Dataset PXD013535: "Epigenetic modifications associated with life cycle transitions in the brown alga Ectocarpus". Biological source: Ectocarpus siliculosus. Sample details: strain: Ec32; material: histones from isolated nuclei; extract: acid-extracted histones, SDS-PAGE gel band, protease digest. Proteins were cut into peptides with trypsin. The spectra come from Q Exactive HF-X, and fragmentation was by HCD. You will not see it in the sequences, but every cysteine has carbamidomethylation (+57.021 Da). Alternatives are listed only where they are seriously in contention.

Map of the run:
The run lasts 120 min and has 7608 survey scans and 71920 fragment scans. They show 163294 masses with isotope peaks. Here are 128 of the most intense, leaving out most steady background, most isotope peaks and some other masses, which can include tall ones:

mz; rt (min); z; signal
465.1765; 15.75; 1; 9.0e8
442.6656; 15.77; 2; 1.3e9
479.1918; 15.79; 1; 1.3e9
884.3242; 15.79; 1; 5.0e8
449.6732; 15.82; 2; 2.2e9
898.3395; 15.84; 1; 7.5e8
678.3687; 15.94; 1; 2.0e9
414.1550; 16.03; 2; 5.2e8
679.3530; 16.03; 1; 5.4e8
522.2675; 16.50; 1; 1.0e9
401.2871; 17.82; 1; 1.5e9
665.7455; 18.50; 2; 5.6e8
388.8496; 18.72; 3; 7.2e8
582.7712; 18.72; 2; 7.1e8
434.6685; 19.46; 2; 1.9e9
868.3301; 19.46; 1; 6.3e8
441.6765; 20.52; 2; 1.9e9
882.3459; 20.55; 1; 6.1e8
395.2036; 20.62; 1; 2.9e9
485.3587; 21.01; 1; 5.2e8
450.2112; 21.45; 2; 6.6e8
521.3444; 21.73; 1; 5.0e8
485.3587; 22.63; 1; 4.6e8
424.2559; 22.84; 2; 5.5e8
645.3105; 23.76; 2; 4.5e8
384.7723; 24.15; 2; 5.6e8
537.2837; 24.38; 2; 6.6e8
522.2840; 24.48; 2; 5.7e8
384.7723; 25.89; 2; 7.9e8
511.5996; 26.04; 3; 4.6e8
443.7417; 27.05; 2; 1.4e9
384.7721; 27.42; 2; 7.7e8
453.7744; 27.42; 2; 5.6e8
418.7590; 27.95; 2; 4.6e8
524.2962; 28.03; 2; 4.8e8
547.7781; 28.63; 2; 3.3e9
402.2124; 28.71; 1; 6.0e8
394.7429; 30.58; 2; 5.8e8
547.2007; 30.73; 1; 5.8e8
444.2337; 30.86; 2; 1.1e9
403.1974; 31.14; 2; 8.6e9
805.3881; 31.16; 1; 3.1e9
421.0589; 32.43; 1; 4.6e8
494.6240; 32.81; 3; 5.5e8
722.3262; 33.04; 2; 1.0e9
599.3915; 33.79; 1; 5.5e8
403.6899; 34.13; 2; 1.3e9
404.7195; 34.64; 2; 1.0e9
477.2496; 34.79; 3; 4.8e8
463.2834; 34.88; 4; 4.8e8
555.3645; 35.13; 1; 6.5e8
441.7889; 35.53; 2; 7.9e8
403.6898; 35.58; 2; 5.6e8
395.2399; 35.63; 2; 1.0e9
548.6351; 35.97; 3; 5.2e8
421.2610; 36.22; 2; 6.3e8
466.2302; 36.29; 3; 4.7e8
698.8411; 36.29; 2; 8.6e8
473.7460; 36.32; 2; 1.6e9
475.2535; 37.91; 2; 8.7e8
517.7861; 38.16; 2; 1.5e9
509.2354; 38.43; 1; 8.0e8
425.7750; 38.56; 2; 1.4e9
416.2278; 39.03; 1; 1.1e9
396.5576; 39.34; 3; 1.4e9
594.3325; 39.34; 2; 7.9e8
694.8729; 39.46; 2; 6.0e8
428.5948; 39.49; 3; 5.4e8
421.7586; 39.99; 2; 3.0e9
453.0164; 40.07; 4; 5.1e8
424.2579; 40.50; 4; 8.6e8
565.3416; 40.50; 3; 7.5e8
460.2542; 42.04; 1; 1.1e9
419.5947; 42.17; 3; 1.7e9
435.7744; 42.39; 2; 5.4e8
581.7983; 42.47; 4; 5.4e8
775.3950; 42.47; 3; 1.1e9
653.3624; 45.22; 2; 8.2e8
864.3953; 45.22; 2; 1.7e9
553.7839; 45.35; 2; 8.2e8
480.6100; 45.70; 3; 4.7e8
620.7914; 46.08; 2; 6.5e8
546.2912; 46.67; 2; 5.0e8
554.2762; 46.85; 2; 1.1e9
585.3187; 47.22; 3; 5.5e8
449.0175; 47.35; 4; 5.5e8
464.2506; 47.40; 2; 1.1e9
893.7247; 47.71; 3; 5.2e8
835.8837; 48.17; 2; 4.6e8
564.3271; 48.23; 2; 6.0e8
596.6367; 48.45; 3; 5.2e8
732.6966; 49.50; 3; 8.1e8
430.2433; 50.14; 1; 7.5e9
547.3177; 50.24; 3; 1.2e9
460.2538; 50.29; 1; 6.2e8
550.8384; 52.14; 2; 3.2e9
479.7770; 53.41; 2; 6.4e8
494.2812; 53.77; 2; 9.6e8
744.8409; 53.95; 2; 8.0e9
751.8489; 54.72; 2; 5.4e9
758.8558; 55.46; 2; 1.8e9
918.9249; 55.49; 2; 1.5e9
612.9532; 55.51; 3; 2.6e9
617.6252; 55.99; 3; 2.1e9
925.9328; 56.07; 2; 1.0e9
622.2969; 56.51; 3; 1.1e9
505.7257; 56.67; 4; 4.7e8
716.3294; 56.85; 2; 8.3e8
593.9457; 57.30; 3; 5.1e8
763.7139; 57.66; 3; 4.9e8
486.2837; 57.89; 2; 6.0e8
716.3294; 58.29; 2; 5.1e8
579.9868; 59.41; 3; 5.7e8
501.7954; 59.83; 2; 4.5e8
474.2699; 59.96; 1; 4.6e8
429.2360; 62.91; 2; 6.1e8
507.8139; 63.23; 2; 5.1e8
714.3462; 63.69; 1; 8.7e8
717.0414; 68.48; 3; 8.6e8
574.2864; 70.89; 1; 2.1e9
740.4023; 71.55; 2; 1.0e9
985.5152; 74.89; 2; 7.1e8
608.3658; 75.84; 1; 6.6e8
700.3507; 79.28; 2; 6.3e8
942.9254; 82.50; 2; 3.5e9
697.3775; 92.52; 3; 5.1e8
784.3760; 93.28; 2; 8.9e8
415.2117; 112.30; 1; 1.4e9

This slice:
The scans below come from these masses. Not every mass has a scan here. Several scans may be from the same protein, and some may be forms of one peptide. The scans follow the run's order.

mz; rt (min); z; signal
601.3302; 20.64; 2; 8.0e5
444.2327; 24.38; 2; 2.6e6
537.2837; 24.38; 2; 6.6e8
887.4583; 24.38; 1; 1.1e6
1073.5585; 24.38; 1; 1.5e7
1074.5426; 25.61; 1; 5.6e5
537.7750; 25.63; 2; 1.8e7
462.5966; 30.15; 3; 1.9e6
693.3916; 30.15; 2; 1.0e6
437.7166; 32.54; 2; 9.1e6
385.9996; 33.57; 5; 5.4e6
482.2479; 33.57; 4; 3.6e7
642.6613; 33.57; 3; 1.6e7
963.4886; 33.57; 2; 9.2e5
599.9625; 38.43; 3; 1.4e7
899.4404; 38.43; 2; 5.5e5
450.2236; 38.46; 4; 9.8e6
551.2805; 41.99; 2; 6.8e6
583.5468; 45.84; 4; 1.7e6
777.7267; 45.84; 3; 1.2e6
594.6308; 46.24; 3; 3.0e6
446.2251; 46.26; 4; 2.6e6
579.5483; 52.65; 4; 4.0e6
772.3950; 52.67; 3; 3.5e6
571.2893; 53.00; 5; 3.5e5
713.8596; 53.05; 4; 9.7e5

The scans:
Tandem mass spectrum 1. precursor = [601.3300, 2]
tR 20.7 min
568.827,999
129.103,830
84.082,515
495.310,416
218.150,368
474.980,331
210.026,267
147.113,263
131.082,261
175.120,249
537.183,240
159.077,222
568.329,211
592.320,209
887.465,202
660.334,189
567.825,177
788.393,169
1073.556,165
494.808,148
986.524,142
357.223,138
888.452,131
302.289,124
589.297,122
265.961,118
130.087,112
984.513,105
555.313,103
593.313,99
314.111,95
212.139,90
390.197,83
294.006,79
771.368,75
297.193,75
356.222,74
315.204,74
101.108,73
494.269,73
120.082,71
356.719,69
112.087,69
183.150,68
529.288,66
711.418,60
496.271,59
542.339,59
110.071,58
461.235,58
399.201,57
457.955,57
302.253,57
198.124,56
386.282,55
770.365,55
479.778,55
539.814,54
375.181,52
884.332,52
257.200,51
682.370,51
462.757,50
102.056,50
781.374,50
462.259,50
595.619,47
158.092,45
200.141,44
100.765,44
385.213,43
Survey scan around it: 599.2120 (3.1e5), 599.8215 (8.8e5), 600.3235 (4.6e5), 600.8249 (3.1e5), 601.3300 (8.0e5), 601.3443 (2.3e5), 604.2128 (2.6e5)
Best hit: KSVVQAAGAGDAK (confidence 0.99)
Source protein: Imm downregulated 23 (Esi_0085_0010, D7G7Q2)
Annotated peaks:
  84.082 K-NH3 immonium
  101.108 a1
  129.103 y1-H2O
  130.087 y1-NH3
  147.113 y1
  198.124 b2-H2O
  200.141 y2-H2O
  218.150 y2
  297.193 b3-H2O
  315.204 b3
  390.197 y4
  461.235 y5
  542.339 b5
  589.297 y7
  592.320 precursor-H2O++
  660.334 y8
  771.368 y9-NH3
  788.393 y9
  887.465 y10
  984.513 b11
  986.524 y11
  1073.556 y12

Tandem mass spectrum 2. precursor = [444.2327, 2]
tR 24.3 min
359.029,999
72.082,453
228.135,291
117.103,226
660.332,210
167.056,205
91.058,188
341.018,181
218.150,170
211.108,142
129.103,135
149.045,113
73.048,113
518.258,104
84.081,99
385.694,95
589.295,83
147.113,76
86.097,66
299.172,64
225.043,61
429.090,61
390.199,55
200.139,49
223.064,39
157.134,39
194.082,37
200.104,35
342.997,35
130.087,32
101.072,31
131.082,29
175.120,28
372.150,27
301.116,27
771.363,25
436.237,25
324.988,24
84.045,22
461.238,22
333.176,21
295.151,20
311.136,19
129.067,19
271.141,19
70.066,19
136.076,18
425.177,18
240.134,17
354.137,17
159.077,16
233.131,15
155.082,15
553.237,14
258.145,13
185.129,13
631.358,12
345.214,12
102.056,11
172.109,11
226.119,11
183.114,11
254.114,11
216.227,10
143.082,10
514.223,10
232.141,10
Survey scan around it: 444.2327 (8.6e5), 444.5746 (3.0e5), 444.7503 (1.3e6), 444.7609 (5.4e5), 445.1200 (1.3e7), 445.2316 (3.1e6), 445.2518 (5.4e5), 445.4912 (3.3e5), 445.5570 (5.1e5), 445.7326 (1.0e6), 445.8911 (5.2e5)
Relative to scan 1, the neutral mass is about 314.19 Da lighter. Shared peaks include that scan's y1, y2, y4, y5, y7 and y8.
Best hit: VQAAGAGDAK (confidence 0.99)
Source protein: Imm downregulated 23 (Esi_0085_0010, D7G7Q2)
Annotated peaks:
  72.082 V immonium
  84.045 Q-NH3 immonium
  84.081 K-NH3 immonium
  101.072 Q immonium
  129.103 y1-H2O
  130.087 y1-NH3
  147.113 y1
  200.104 internal-AAG
  200.139 a2
  211.108 b2-NH3
  218.150 y2
  228.135 b2
  271.141 internal-QAA
  295.151 y7++
  299.172 b3
  301.116 internal-GAGD
  333.176 y3
  385.694 y9-H2O++
  390.199 y4
  461.238 y5
  518.258 y6
  589.295 y7
  660.332 y8
  771.363 y9-NH3

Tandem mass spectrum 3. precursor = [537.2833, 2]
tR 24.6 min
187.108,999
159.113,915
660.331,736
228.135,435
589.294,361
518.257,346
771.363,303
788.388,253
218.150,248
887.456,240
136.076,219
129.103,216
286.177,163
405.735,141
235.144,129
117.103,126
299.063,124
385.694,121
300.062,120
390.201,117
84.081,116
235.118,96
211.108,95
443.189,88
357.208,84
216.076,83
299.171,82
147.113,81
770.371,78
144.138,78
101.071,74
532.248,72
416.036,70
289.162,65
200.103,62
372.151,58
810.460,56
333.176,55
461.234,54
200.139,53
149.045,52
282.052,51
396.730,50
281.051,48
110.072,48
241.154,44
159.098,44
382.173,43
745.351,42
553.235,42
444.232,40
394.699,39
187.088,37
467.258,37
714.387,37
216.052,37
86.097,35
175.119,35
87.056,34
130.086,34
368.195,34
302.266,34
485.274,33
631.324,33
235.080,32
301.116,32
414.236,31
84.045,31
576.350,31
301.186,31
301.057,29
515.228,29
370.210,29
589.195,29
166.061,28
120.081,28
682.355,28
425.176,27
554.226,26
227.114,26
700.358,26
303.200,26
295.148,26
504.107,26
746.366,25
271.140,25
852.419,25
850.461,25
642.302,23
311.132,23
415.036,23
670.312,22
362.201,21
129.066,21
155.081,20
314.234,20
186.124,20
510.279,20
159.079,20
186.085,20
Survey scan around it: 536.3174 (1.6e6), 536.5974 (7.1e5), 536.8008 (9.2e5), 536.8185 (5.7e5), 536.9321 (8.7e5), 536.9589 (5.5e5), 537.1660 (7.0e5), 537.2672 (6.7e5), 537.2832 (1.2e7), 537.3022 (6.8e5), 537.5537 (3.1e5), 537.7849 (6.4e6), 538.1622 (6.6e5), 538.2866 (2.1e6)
Compared with scan 1, this peptide measures about 128.09 Da lighter. Recurring here: scan 1's y1, y2, y4, y5, y7, y8, y9 and y10. Shifted by that mass: that scan's b3 to 187.108 (b2 here), b5 to 414.236 (b4 here).
Best hit: SVVQAAGAGDAK (confidence 0.99)
Source protein: Imm downregulated 23 (Esi_0085_0010, D7G7Q2)
Annotated peaks:
  84.045 Q-NH3 immonium
  84.081 K-NH3 immonium
  101.071 Q immonium
  129.066 internal-AG
  129.103 y1-H2O
  130.086 y1-NH3
  147.113 y1
  159.113 a2
  186.085 internal-GAG
  187.108 b2
  200.103 internal-QA
  200.139 y2-H2O
  218.150 y2
  228.135 internal-VQ
  271.140 internal-QAA
  286.177 b3
  295.148 y7++
  299.171 internal-VQA
  301.116 internal-GAGD
  333.176 y3
  370.210 internal-VQAA
  385.694 y9-H2O++
  390.201 y4
  394.699 y9++
  414.236 b4
  444.232 y10++
  461.234 y5
  467.258 b5-H2O
  485.274 b5
  518.257 y6
  589.294 y7
  660.331 y8
  770.371 y9-H2O
  771.363 y9-NH3
  788.388 y9
  887.456 y10

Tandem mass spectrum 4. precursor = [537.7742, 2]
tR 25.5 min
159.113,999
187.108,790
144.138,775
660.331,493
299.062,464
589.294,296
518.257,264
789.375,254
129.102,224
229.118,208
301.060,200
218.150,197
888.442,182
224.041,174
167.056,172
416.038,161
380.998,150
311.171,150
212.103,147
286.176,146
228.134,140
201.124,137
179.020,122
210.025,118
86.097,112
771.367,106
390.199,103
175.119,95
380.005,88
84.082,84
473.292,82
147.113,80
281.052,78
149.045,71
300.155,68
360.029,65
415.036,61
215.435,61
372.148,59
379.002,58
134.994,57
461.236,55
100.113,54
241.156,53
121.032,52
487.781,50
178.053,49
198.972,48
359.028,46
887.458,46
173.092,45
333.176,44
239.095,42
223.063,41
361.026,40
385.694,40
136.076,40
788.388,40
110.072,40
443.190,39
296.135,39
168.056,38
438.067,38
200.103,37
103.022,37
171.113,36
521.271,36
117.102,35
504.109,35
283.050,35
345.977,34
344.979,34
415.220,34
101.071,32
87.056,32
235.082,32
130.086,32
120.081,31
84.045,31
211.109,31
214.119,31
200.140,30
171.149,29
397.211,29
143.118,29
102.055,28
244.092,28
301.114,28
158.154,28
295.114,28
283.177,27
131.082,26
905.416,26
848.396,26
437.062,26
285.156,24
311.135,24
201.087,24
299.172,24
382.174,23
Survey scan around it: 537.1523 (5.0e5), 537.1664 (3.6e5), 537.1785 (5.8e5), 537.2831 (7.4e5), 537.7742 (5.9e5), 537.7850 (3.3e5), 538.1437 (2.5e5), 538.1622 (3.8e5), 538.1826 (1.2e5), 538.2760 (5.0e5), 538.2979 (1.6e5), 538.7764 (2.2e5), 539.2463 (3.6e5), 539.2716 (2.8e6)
Compared with scan 3, the neutral mass is about 0.98 Da heavier. Shared peaks include that scan's y1, y2, y3, y4, y5, y6, y7 and y8. Moved by the same mass: that scan's b4 to 415.220, y9 to 789.375, y10 to 888.442.
Best hit: SVVQ[Deamidated]AAGAGDAK (confidence 0.99)
Source protein: Imm downregulated 23 (Esi_0085_0010, D7G7Q2)
Annotated peaks:
  84.082 K-NH3 immonium
  129.102 y1-H2O
  130.086 y1-NH3
  147.113 y1
  159.113 a2
  173.092 internal-Q[Deamidated]A-CO
  187.108 b2
  200.103 internal-AAG
  200.140 y2-H2O
  201.087 internal-Q[Deamidated]A
  201.124 y2-NH3
  218.150 y2
  229.118 internal-VQ[Deamidated]
  244.092 internal-AGD
  286.176 b3
  300.155 internal-VQ[Deamidated]A
  301.114 internal-GAGD
  333.176 y3
  390.199 y4
  397.211 b4-H2O
  415.220 b4
  461.236 y5
  518.257 y6
  589.294 y7
  660.331 y8
  771.367 y9-H2O
  789.375 y9
  888.442 y10

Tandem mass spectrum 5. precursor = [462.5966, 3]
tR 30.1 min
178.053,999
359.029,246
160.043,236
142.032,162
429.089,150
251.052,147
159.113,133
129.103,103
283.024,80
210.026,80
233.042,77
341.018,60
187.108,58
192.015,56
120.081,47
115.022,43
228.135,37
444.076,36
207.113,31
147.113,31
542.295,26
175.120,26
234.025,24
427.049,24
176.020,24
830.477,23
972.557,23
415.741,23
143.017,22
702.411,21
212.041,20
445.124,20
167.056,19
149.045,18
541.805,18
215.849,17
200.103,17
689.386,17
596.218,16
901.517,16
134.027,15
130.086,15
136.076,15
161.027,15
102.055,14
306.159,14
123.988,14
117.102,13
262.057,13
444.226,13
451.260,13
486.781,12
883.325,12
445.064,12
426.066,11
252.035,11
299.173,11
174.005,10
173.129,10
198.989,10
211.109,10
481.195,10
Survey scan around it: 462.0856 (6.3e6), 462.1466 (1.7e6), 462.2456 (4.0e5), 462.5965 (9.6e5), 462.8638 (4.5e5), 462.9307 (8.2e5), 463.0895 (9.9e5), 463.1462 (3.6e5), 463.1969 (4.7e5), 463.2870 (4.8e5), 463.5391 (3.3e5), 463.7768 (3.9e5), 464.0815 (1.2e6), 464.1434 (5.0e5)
Compared with scan 3, the neutral mass is about 312.22 Da heavier. The peaks in common include that scan's b2 and y1. Shifted by that mass, divided by the ion's charge: scan 3's y4 to 702.411 (y7 here), y6 to 830.477 (y9 here), y7 to 901.517 (y10 here), y7++ to 451.260 (y10++ here), y8 to 972.557 (y11 here).
Best hit: SVVQAAGAGDAKALK (confidence 0.90)
Source protein: Imm downregulated 23 (Esi_0085_0010, D7G7Q2)
Annotated peaks:
  129.103 y1-H2O
  130.086 y1-NH3
  147.113 y1
  159.113 a2
  187.108 b2
  415.741 y9++
  451.260 y10++
  486.781 y11++
  541.805 y12-H2O++
  542.295 y12-NH3++
  702.411 y7
  830.477 y9
  901.517 y10
  972.557 y11

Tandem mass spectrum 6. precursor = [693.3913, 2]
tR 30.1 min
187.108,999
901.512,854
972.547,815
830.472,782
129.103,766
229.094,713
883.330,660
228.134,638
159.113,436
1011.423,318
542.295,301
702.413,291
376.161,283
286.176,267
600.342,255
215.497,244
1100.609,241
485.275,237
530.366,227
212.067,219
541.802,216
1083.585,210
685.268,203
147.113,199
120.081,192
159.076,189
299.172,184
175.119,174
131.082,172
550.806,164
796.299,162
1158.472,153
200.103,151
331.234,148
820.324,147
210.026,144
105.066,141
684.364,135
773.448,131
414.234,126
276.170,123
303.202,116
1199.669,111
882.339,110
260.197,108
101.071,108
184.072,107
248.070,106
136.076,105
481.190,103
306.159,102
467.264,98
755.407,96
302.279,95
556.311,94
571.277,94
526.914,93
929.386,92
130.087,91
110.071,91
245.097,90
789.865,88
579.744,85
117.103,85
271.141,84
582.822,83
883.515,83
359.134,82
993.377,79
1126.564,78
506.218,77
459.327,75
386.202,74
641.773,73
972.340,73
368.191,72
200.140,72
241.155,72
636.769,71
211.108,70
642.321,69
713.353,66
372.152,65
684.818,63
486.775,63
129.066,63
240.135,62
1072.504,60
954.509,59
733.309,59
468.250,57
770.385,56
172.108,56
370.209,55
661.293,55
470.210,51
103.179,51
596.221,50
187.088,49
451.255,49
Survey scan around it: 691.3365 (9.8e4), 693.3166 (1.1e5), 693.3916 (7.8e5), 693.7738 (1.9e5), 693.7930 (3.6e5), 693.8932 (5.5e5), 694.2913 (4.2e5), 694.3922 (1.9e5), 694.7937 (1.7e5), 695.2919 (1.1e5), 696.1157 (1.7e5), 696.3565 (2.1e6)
Same neutral mass as scan 5, in a different charge state and at about the same time. Shared peaks include scan 5's b2, y1, y7, y9, y10, y10++, y11 and y11++.
Best hit: SVVQAAGAGDAKALK (confidence 0.99)
Source protein: Imm downregulated 23 (Esi_0085_0010, D7G7Q2)
Annotated peaks:
  101.071 Q immonium
  129.066 internal-AG
  129.103 y1-H2O
  130.087 y1-NH3
  147.113 y1
  159.113 a2
  172.108 internal-QA-CO
  187.108 b2
  200.103 internal-QA
  200.140 internal-AK
  228.134 internal-VQ
  260.197 y2
  271.141 internal-QAA
  286.176 b3
  299.172 internal-VQA
  331.234 y3
  370.209 internal-VQAA
  386.202 internal-DAKA
  414.234 b4
  451.255 y10++
  459.327 y4
  467.264 b5-H2O
  468.250 b5-NH3
  485.275 b5
  486.775 y11++
  530.366 y5
  541.802 y12-H2O++
  542.295 y12-NH3++
  550.806 y12++
  556.311 b6
  600.342 y13++
  684.364 b8
  702.413 y7
  773.448 y8
  830.472 y9
  901.512 y10
  972.547 y11
  1083.585 y12-NH3
  1100.609 y12
  1199.669 y13

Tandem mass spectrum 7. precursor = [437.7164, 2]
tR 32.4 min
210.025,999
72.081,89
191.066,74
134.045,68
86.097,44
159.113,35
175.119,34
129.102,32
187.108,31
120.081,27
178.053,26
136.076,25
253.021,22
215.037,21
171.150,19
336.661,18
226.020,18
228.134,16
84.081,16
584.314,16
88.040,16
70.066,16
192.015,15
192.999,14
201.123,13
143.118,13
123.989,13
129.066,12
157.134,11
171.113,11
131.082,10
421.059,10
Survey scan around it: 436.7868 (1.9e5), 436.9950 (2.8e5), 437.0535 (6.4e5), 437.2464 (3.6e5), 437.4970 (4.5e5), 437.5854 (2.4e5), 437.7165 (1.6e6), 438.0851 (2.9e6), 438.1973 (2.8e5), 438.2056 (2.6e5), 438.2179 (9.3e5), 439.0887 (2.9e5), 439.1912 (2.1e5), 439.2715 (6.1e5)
Best hit: SVVQAAGAGD (confidence 0.45)
Source protein: Imm downregulated 23 (Esi_0085_0010, D7G7Q2), if the peptide is right
Annotated peaks:
  72.081 V immonium
  88.040 D immonium
  134.045 y1
  159.113 a2
  187.108 b2
  191.066 y2

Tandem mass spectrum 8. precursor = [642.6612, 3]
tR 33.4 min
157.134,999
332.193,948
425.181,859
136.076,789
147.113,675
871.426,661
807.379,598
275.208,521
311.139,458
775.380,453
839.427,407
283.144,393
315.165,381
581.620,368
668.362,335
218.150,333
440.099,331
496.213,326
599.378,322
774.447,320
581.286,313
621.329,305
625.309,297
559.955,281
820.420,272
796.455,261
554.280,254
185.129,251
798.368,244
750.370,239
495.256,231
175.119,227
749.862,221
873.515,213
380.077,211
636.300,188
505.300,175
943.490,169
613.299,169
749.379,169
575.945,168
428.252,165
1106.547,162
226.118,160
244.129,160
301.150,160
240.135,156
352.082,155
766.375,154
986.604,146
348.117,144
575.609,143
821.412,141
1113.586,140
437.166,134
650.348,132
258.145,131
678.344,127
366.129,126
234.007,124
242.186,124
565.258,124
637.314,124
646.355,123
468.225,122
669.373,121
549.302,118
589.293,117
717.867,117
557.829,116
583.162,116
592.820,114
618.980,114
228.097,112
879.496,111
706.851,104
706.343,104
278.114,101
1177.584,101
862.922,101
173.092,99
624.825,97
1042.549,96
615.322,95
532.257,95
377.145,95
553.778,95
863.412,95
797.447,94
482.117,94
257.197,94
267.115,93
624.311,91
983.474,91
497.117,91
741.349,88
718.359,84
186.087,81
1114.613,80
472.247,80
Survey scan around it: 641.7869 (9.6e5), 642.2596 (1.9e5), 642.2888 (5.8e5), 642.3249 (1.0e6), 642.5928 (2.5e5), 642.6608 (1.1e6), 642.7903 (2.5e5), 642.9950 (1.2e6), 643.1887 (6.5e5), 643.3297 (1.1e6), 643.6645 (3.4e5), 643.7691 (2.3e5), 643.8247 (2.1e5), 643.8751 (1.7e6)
Best hit: ALKDSYAAYM[Oxidation]KYTEKK (confidence 0.99)
Source protein: Imm downregulated 23 (Esi_0085_0010, D7G7Q2)
Annotated peaks:
  136.076 Y immonium
  147.113 y1
  157.134 a2
  185.129 b2
  257.197 y2-H2O
  258.145 b5++
  275.208 y2
  348.117 internal-DSY-H2O
  366.129 internal-DSY
  428.252 b4
  437.166 internal-DSYA
  472.247 y7++
  505.300 y4
  553.778 y8++
  581.286 y14+++
  581.620 y14+++ M+1
  589.293 y9++
  592.820 y10-CH4SO++
  618.980 y15+++
  621.329 precursor-CH4SO+++
  624.825 y10++
  650.348 y5-H2O
  668.362 y5
  678.344 b6
  706.343 y11++
  706.851 y11++ M+1
  717.867 y12-CH4SO++
  741.349 y12-NH3++
  749.379 b7
  749.862 y12++
  750.370 y12++ M+1
  775.380 y13-CH4SO++
  796.455 y6
  798.368 y13-H2O++
  807.379 y13++
  820.420 b8
  839.427 y14-CH4SO++
  862.922 y14-NH3++
  871.426 y14++
  879.496 y7-CH4SO
  943.490 y7
  983.474 b9
  1042.549 y8-CH4SO
  1106.547 y8
  1113.586 y9-CH4SO
  1177.584 y9

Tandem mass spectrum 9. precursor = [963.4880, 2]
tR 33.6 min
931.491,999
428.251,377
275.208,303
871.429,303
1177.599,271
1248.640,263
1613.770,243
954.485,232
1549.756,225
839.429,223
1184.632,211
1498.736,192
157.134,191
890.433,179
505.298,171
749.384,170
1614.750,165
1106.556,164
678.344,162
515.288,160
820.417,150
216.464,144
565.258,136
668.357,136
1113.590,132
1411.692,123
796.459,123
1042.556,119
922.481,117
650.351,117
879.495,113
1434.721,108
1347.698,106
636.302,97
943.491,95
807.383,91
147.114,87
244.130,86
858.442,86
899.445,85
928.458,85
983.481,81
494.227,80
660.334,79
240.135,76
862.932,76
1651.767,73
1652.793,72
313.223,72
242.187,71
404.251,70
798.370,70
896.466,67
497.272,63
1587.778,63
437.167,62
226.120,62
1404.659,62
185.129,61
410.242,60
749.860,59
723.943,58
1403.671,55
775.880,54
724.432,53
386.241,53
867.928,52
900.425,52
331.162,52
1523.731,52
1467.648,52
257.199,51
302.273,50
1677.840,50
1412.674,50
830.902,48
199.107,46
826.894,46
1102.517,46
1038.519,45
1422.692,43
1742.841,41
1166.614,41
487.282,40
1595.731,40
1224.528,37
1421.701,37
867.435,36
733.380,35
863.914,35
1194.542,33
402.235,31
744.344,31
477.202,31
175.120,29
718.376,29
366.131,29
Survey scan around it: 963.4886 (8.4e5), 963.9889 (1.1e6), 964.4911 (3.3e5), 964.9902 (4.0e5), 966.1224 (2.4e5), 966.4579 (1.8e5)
The same neutral mass as scan 8, in a different charge state and at about the same time. Recurring here: that scan's y5, y6, y7, y8, y9, y12++, y13++ and y14++.
Best hit: ALKDSYAAYM[Oxidation]KYTEKK (confidence 0.99)
Source protein: Imm downregulated 23 (Esi_0085_0010, D7G7Q2)
Annotated peaks:
  147.114 y1
  157.134 a2
  185.129 b2
  242.187 internal-LK
  244.130 internal-KD
  257.199 y2-H2O
  275.208 y2
  313.223 b3
  331.162 internal-KDS
  366.131 internal-DSY
  386.241 y3-H2O
  404.251 y3
  410.242 b4-H2O
  428.251 b4
  437.167 internal-DSYA
  487.282 y4-H2O
  494.227 internal-KDSY
  497.272 b5-H2O
  505.298 y4
  515.288 b5
  650.351 y5-H2O
  660.334 b6-H2O
  668.357 y5
  678.344 b6
  749.384 b7
  749.860 y12++
  796.459 y6
  798.370 y13-H2O++
  807.383 y13++
  820.417 b8
  839.429 y14-CH4SO++
  871.429 y14++
  879.495 y7-CH4SO
  890.433 b15++
  931.491 precursor-CH4SO++
  943.491 y7
  954.485 precursor-H2O++
  983.481 b9
  1042.556 y8-CH4SO
  1106.556 y8
  1113.590 y9-CH4SO
  1177.599 y9
  1184.632 y10-CH4SO
  1248.640 y10
  1347.698 y11-CH4SO
  1403.671 b12-H2O
  1404.659 b12-NH3
  1411.692 y11
  1421.701 b12
  1422.692 b12 M+1
  1434.721 y12-CH4SO
  1498.736 y12
  1549.756 y13-CH4SO
  1587.778 b14-CH4SO
  1595.731 y13-H2O
  1613.770 y13
  1651.767 b14
  1677.840 y14-CH4SO

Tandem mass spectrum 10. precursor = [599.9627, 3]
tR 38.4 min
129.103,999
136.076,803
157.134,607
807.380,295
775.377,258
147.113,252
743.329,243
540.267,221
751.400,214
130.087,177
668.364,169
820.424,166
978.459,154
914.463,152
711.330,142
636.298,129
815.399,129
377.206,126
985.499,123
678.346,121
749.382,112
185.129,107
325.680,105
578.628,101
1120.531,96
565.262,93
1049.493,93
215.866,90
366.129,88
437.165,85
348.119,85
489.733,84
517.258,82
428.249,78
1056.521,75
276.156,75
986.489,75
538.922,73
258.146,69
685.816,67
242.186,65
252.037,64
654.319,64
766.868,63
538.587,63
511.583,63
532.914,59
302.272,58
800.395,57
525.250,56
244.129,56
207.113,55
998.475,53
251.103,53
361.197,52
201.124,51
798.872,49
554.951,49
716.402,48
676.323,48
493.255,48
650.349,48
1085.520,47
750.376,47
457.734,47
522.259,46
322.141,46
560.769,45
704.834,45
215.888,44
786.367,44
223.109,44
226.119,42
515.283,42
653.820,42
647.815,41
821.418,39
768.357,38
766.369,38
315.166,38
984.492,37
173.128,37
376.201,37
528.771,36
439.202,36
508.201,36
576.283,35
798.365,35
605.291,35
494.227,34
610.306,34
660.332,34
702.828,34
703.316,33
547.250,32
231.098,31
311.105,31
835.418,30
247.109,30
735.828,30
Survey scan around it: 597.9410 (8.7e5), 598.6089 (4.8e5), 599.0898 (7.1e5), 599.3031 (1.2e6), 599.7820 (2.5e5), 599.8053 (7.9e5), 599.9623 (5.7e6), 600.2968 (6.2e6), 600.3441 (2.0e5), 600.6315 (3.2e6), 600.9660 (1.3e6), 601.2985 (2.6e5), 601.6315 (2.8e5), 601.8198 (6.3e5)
Compared with scan 9, the neutral mass is about 128.10 Da lighter. The peaks in common include scan 9's b2, b4, b5, b6, b7, b8 and y1. Moved by the same mass: that scan's y3 to 276.156 (y2 here), y4 to 377.206 (y3 here), y5 to 540.267 (y4 here), y6 to 668.364 (y5 here), y7 to 815.399 (y6 here).
Best hit: ALKDSYAAYM[Oxidation]KYTEK (confidence 0.99)
Source protein: Imm downregulated 23 (Esi_0085_0010, D7G7Q2)
Annotated peaks:
  129.103 y1-H2O
  130.087 y1-NH3
  136.076 Y immonium
  147.113 y1
  157.134 a2
  185.129 b2
  223.109 internal-SY-CO
  231.098 internal-TE
  242.186 internal-LK
  244.129 internal-KD
  251.103 internal-SY
  258.146 b5++
  276.156 y2
  311.105 internal-YM[Oxidation]
  322.141 internal-SYA
  325.680 y5-H2O++
  348.119 internal-DSY-H2O
  366.129 internal-DSY
  377.206 y3
  428.249 b4
  437.165 internal-DSYA
  439.202 internal-YM[Oxidation]K
  457.734 y7-CH4SO++
  489.733 y7++
  493.255 y8-CH4SO++
  494.227 internal-KDSY
  515.283 b5
  522.259 y4-H2O
  525.250 y8++
  528.771 y9-CH4SO++
  538.587 y13+++
  538.922 y13+++ M+1
  540.267 y4
  560.769 y9++
  576.283 y14+++
  578.628 precursor-CH4SO+++
  650.349 y5-H2O
  653.820 y11-CH4SO++
  654.319 y11-CH4SO++ M+1
  660.332 b6-H2O
  668.364 y5
  678.346 b6
  685.816 y11++
  702.828 b12-NH3++
  711.330 b12++
  743.329 y12++
  749.382 b7
  751.400 y6-CH4SO
  775.377 y13-CH4SO++
  798.365 y6-NH3
  798.872 y13-NH3++
  807.380 y13++
  815.399 y6
  820.424 b8
  914.463 y7-CH4SO
  978.459 y7
  985.499 y8-CH4SO
  1049.493 y8
  1120.531 y9

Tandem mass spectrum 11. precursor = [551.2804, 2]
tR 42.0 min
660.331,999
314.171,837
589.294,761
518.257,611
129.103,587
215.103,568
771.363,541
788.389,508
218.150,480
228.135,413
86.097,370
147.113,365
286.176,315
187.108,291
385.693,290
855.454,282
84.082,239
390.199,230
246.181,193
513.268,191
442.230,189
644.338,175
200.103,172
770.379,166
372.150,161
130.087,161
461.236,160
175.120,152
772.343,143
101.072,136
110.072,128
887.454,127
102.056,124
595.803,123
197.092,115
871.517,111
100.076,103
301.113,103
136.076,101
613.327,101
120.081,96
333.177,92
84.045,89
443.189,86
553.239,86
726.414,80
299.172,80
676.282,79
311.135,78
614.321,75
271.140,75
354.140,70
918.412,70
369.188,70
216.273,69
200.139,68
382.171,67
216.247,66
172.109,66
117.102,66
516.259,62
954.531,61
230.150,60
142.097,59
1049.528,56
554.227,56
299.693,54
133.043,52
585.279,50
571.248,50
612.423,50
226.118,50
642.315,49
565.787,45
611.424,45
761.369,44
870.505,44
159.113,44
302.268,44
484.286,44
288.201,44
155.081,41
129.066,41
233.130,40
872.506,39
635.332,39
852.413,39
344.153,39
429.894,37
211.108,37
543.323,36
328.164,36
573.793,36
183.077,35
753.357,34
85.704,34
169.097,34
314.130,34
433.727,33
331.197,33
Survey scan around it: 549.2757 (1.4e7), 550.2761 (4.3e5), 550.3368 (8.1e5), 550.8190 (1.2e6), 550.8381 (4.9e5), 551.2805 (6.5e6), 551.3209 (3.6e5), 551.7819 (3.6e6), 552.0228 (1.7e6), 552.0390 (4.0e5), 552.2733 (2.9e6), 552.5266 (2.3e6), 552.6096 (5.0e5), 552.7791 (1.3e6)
Against scan 3, the neutral mass is about 27.99 Da heavier. Shared peaks include that scan's y3, y4, y5, y6, y7, y8, y9 and y10. Shifted by that mass: scan 3's b2 to 215.103, b3 to 314.171, b4 to 442.230, b5 to 513.268.
Best hit: [Formyl]-SVVQAAGAGDAK (confidence 0.90)
Source protein: Imm downregulated 23 (Esi_0085_0010, D7G7Q2)
Annotated peaks:
  84.045 Q-NH3 immonium
  84.082 K-NH3 immonium
  101.072 Q immonium
  129.066 internal-AG
  129.103 y1-H2O
  130.087 y1-NH3
  147.113 y1
  172.109 internal-QA-CO
  187.108 a2
  197.092 b2-H2O
  200.103 internal-QA
  200.139 y2-H2O
  215.103 b2
  218.150 y2
  228.135 internal-VQ
  271.140 internal-QAA
  286.176 a3
  299.172 internal-VQA
  301.113 internal-GAGD
  314.171 b3
  328.164 internal-QAAG
  333.177 y3
  385.693 y9-H2O++
  390.199 y4
  442.230 b4
  461.236 y5
  513.268 b5
  518.257 y6
  589.294 y7
  642.315 y8-H2O
  660.331 y8
  770.379 y9-H2O
  771.363 y9-NH3
  788.389 y9
  887.454 y10

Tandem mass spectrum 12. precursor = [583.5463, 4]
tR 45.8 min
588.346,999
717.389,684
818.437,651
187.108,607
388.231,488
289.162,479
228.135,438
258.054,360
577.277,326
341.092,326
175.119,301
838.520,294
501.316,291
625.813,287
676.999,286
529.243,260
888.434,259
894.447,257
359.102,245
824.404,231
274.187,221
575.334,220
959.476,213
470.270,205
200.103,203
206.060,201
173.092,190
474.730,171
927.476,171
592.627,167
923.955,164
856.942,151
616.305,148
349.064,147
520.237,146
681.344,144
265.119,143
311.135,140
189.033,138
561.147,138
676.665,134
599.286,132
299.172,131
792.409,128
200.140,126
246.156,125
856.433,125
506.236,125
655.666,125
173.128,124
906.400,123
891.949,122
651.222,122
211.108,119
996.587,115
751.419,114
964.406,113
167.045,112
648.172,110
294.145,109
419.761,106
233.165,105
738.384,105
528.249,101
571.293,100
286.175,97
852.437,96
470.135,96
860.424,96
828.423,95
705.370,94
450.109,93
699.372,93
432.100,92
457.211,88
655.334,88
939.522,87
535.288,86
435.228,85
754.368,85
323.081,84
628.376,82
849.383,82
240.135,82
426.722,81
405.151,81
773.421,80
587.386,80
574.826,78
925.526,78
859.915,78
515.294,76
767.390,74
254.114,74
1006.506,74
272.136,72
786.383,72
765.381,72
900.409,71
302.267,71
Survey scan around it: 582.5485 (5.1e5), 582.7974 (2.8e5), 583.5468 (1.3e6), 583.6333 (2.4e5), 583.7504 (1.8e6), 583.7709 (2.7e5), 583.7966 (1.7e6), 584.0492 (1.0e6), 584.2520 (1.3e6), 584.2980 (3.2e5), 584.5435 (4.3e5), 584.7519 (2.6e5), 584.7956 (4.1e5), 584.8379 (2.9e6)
Against scan 6, the neutral mass is about 945.39 Da heavier. Recurring here: scan 6's b2 and b3. Moved by the same mass, divided by the ion's charge: that scan's y10++ to 923.955 (y18++ here), y11++ to 959.476 (y19++ here).
Best hit: SVVQAAGAGDAKALKDSYAAYM[Oxidation]K (confidence 0.99)
Source protein: Imm downregulated 23 (Esi_0085_0010, D7G7Q2)
Annotated peaks:
  187.108 b2
  286.175 b3
  294.145 y2
  457.211 y3
  528.249 y4
  535.288 y5-CH4SO
  592.627 y17+++
  599.286 y5
  616.305 y18+++
  738.384 y13++
  792.409 y15-CH4SO++
  824.404 y15++
  849.383 y7
  856.433 y17-CH4SO++
  856.942 y17-CH4SO++ M+1
  859.915 y16++
  860.424 y16++ M+1
  888.434 y17++
  891.949 y18-CH4SO++
  900.409 y8-CH4SO
  923.955 y18++
  927.476 y19-CH4SO++
  959.476 y19++
  964.406 y8

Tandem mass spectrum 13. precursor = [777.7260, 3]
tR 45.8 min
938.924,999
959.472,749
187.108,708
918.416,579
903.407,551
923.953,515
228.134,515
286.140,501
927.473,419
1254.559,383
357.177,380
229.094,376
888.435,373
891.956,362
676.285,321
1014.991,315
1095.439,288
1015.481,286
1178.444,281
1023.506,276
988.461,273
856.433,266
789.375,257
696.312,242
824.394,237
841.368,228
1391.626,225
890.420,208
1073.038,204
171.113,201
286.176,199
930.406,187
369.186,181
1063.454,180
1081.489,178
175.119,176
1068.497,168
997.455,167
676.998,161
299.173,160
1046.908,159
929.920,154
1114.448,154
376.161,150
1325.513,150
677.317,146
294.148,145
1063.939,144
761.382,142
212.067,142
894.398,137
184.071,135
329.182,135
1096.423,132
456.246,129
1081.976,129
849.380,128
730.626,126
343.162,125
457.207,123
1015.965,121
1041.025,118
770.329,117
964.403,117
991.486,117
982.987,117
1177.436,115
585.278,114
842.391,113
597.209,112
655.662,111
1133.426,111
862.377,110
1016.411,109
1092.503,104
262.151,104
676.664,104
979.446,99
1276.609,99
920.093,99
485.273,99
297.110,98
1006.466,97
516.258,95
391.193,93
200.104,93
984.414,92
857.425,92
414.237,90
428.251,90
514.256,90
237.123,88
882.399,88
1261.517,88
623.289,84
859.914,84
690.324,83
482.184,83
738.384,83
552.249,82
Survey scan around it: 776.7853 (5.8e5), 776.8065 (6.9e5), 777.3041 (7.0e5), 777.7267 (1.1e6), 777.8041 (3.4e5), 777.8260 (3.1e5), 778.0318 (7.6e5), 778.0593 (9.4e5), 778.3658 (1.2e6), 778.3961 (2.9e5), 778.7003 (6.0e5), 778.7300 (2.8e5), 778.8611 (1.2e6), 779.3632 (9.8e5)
Same neutral mass as scan 12, in a different charge state and at about the same time. The peaks in common include that scan's y7, y8, y13++, y15++, y16++, y17++, y18++ and y19++.
Best hit: SVVQAAGAGDAKALKDSYAAYM[Oxidation]K (confidence 0.99)
Source protein: Imm downregulated 23 (Esi_0085_0010, D7G7Q2)
Annotated peaks:
  187.108 b2
  200.104 internal-AAG
  286.176 b3
  294.148 y2
  299.173 internal-VQA
  414.237 b4
  428.251 internal-ALKD
  457.207 y3
  485.273 b5
  738.384 y13++
  824.394 y15++
  849.380 y7
  856.433 y17-CH4SO++
  859.914 y16++
  888.435 y17++
  891.956 y18-CH4SO++
  923.953 y18++
  927.473 y19-CH4SO++
  959.472 y19++
  964.403 y8
  1014.991 y20-NH3++
  1023.506 y20++
  1073.038 y21++
  1092.503 y9
  1276.609 y11
Likely interfering peptide: GIDAVAGTNAAHGEAGVAYTDESR, 3+, precursor 778.03. Ions: b2 171.113, y1 175.119, y2 262.151, b3 286.140, b4 357.177, y3 391.193, b5 456.246, y6 770.329, y7 841.368, y9 997.455, y10 1068.497, y12 1254.559, y13 1391.626

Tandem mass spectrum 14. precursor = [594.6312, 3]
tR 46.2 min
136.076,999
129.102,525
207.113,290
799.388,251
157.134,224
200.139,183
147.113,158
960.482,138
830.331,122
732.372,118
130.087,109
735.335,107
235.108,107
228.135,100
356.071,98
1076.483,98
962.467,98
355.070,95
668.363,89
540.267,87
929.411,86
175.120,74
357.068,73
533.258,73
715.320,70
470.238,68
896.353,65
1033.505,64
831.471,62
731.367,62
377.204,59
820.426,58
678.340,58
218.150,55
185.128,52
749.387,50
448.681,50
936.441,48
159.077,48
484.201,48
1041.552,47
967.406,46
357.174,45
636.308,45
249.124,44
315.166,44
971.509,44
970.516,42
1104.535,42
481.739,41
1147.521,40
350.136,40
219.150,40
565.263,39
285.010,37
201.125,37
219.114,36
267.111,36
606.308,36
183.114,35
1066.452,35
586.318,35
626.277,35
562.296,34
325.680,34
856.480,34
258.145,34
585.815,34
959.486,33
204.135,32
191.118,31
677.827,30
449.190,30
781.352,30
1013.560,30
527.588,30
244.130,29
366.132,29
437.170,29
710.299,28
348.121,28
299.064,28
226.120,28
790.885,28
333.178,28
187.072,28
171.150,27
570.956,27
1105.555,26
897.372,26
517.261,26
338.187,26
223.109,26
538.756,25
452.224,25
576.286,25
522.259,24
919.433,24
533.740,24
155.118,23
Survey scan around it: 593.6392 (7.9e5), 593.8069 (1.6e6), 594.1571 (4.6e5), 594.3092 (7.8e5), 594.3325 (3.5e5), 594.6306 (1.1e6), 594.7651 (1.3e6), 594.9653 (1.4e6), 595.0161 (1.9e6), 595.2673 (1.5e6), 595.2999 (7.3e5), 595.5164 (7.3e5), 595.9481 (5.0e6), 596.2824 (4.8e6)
Against scan 10, this peptide measures about 15.99 Da lighter. Shared peaks include that scan's b5++, b6, b7, b8, y1, y3, y4 and y5. Shifted by that mass, divided by the ion's charge: scan 10's y7 to 962.467, y7++ to 481.739, y8 to 1033.505, y8++ to 517.261, y9 to 1104.535.
Best hit: ALKDSYAAYMKYTEK (confidence 0.99)
Source protein: Imm downregulated 23 (Esi_0085_0010, D7G7Q2)
Annotated peaks:
  129.102 y1-H2O
  130.087 y1-NH3
  136.076 Y immonium
  147.113 y1
  157.134 a2
  185.128 b2
  258.145 b5++
  325.680 y5-H2O++
  348.121 internal-DSY-H2O
  366.132 internal-DSY
  377.204 y3
  437.170 internal-DSYA
  481.739 y7++
  517.261 y8++
  522.259 y4-H2O
  533.258 y13+++
  540.267 y4
  570.956 y14+++
  668.363 y5
  677.827 y11++
  678.340 b6
  731.367 b7-H2O
  735.335 y12++
  749.387 b7
  820.426 b8
  962.467 y7
  1033.505 y8
  1104.535 y9

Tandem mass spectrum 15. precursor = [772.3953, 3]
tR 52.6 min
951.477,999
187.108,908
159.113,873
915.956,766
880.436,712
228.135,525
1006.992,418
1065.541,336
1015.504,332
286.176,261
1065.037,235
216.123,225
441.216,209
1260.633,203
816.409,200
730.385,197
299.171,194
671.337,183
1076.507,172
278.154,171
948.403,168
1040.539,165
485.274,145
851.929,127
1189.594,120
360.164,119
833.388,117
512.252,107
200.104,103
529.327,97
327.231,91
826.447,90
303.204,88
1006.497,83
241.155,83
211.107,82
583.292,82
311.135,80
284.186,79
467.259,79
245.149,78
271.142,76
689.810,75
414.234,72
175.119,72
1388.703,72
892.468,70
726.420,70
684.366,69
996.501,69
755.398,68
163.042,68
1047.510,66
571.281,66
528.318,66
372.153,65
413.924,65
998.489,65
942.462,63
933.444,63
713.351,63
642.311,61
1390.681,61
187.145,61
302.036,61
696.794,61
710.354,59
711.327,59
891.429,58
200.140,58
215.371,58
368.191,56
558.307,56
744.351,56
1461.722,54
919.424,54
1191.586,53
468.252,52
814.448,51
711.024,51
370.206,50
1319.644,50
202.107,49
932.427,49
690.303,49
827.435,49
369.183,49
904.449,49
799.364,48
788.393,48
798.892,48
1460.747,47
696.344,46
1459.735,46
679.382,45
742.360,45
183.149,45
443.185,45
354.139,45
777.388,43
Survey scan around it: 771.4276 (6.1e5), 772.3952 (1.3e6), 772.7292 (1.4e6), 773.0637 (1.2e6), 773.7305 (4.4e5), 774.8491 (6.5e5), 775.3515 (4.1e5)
Compared with scan 12, this peptide measures about 15.99 Da lighter. Shared peaks include that scan's b2 and b3. Shifted by that mass: that scan's y2 to 278.154, y3 to 441.216, y4 to 512.252, y5 to 583.292, y7 to 833.388.
Best hit: SVVQAAGAGDAKALKDSYAAYMK (confidence 0.99)
Source protein: Imm downregulated 23 (Esi_0085_0010, D7G7Q2)
Annotated peaks:
  159.113 a2
  187.108 b2
  200.104 internal-QA
  200.140 internal-AK
  228.135 internal-VQ
  271.142 internal-QAA
  278.154 y2
  286.176 b3
  299.171 internal-VQA
  370.206 internal-VQAA
  414.234 b4
  441.216 y3
  467.259 b5-H2O
  468.252 b5-NH3
  485.274 b5
  512.252 y4
  583.292 y5
  684.366 b8
  730.385 y13++
  816.409 y15++
  833.388 y7
  851.929 y16++
  880.436 y17++
  915.956 y18++
  942.462 y19-H2O++
  948.403 y8
  951.477 y19++
  1006.497 y20-H2O++
  1006.992 y20-NH3++
  1015.504 y20++
  1065.037 y21++
  1065.541 y21++ M+1
  1076.507 y9
  1189.594 y10
  1260.633 y11

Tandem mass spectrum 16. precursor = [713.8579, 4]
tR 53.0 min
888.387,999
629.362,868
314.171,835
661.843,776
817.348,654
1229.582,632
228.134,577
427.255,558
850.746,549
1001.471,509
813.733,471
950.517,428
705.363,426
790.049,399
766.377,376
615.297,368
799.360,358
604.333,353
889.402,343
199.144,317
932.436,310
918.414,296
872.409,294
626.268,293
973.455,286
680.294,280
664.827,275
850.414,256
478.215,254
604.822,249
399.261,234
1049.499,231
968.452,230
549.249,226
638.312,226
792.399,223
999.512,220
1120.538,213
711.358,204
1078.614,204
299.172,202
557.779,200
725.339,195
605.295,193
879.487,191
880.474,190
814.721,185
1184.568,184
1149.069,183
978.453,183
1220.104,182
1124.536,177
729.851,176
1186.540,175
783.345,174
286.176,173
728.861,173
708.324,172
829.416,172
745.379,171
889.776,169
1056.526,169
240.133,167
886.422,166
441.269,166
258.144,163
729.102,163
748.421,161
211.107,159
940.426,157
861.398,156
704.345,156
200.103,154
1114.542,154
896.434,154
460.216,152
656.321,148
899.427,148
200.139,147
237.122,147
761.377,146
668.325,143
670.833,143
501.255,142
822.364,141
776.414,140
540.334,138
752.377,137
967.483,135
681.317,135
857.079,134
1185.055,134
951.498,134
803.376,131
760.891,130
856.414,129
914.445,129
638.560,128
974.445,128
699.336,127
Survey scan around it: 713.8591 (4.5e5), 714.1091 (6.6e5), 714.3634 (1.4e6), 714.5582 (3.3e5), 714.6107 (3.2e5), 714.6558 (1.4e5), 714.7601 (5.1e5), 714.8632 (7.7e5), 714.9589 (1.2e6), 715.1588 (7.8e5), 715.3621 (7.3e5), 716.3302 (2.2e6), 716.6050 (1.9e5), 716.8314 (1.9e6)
Relative to scan 13, this peptide measures about 521.25 Da heavier. The peaks in common include scan 13's b3. Shifted by that mass, divided by the ion's charge: scan 13's y3 to 978.453 (y7 here), y17++ to 1149.069 (y21++ here), y18++ to 1184.568 (y22++ here), y19++ to 1220.104 (y23++ here).
Best hit: SVVQAAGAGDAKALKDSYAAYM[Oxidation]KYTEK (confidence 0.90)
Source protein: Imm downregulated 23 (Esi_0085_0010, D7G7Q2)
Annotated peaks:
  258.144 y2-H2O
  286.176 b3
  766.377 y21+++
  776.414 b17-H2O++
  790.049 y22+++
  813.733 y23+++
  856.414 b10
  899.427 y15++
  978.453 y7
  1049.499 y8
  1056.526 y18++
  1120.538 y9
  1149.069 y21++
  1184.568 y22++
  1220.104 y23++
Likely interfering peptide: VVDLIAHMAKEDS, 2+, precursor 714.36. Ions: b2 199.144, b3 314.171, b4 427.255, y4 478.215, y5 549.249, y6 680.294, y7 817.348, y8 888.387, b9 950.517, y9 1001.471, b10 1078.614, y11 1229.582

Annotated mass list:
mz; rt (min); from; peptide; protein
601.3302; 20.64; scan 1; KSVVQAAGAGDAK; Imm downregulated 23 (D7G7Q2)
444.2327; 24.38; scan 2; VQAAGAGDAK; Imm downregulated 23 (D7G7Q2)
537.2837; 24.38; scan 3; SVVQAAGAGDAK; Imm downregulated 23 (D7G7Q2)
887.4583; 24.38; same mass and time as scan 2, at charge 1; VQAAGAGDAK; Imm downregulated 23 (D7G7Q2)
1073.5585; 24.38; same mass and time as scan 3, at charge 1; SVVQAAGAGDAK; Imm downregulated 23 (D7G7Q2)
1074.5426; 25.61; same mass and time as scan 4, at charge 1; SVVQ[Deamidated]AAGAGDAK; Imm downregulated 23 (D7G7Q2)
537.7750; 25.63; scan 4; SVVQ[Deamidated]AAGAGDAK; Imm downregulated 23 (D7G7Q2)
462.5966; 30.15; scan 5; SVVQAAGAGDAKALK; Imm downregulated 23 (D7G7Q2)
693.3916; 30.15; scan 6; SVVQAAGAGDAKALK; Imm downregulated 23 (D7G7Q2)
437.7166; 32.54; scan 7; SVVQAAGAGD (only a guess); Imm downregulated 23 (D7G7Q2), if the peptide is right
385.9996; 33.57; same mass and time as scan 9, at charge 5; ALKDSYAAYM[Oxidation]KYTEKK; Imm downregulated 23 (D7G7Q2)
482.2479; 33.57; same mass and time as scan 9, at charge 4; ALKDSYAAYM[Oxidation]KYTEKK; Imm downregulated 23 (D7G7Q2)
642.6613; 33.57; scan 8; ALKDSYAAYM[Oxidation]KYTEKK; Imm downregulated 23 (D7G7Q2)
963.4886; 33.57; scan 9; ALKDSYAAYM[Oxidation]KYTEKK; Imm downregulated 23 (D7G7Q2)
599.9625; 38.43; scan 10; ALKDSYAAYM[Oxidation]KYTEK; Imm downregulated 23 (D7G7Q2)
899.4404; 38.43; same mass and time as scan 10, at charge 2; ALKDSYAAYM[Oxidation]KYTEK; Imm downregulated 23 (D7G7Q2)
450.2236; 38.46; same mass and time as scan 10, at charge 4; ALKDSYAAYM[Oxidation]KYTEK; Imm downregulated 23 (D7G7Q2)
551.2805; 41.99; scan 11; [Formyl]-SVVQAAGAGDAK; Imm downregulated 23 (D7G7Q2)
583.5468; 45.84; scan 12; SVVQAAGAGDAKALKDSYAAYM[Oxidation]K; Imm downregulated 23 (D7G7Q2)
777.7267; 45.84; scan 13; SVVQAAGAGDAKALKDSYAAYM[Oxidation]K; Imm downregulated 23 (D7G7Q2)
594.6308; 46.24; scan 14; ALKDSYAAYMKYTEK; Imm downregulated 23 (D7G7Q2)
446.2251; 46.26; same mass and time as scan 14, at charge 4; ALKDSYAAYMKYTEK; Imm downregulated 23 (D7G7Q2)
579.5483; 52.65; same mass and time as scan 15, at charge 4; SVVQAAGAGDAKALKDSYAAYMK; Imm downregulated 23 (D7G7Q2)
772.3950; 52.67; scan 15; SVVQAAGAGDAKALKDSYAAYMK; Imm downregulated 23 (D7G7Q2)
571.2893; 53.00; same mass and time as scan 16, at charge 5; SVVQAAGAGDAKALKDSYAAYM[Oxidation]KYTEK; Imm downregulated 23 (D7G7Q2)
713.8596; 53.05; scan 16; SVVQAAGAGDAKALKDSYAAYM[Oxidation]KYTEK; Imm downregulated 23 (D7G7Q2)

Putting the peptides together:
- Scans 1, 2, 3, 4, 5, 6, 8, 9, 10, 11, 12, 13, 14, 15 and 16: 8 peptides of Imm downregulated 23 (Esi_0085_0010, D7G7Q2). These scans cover residues 134-162 of its 192 residues. Scan 7 may belong here too.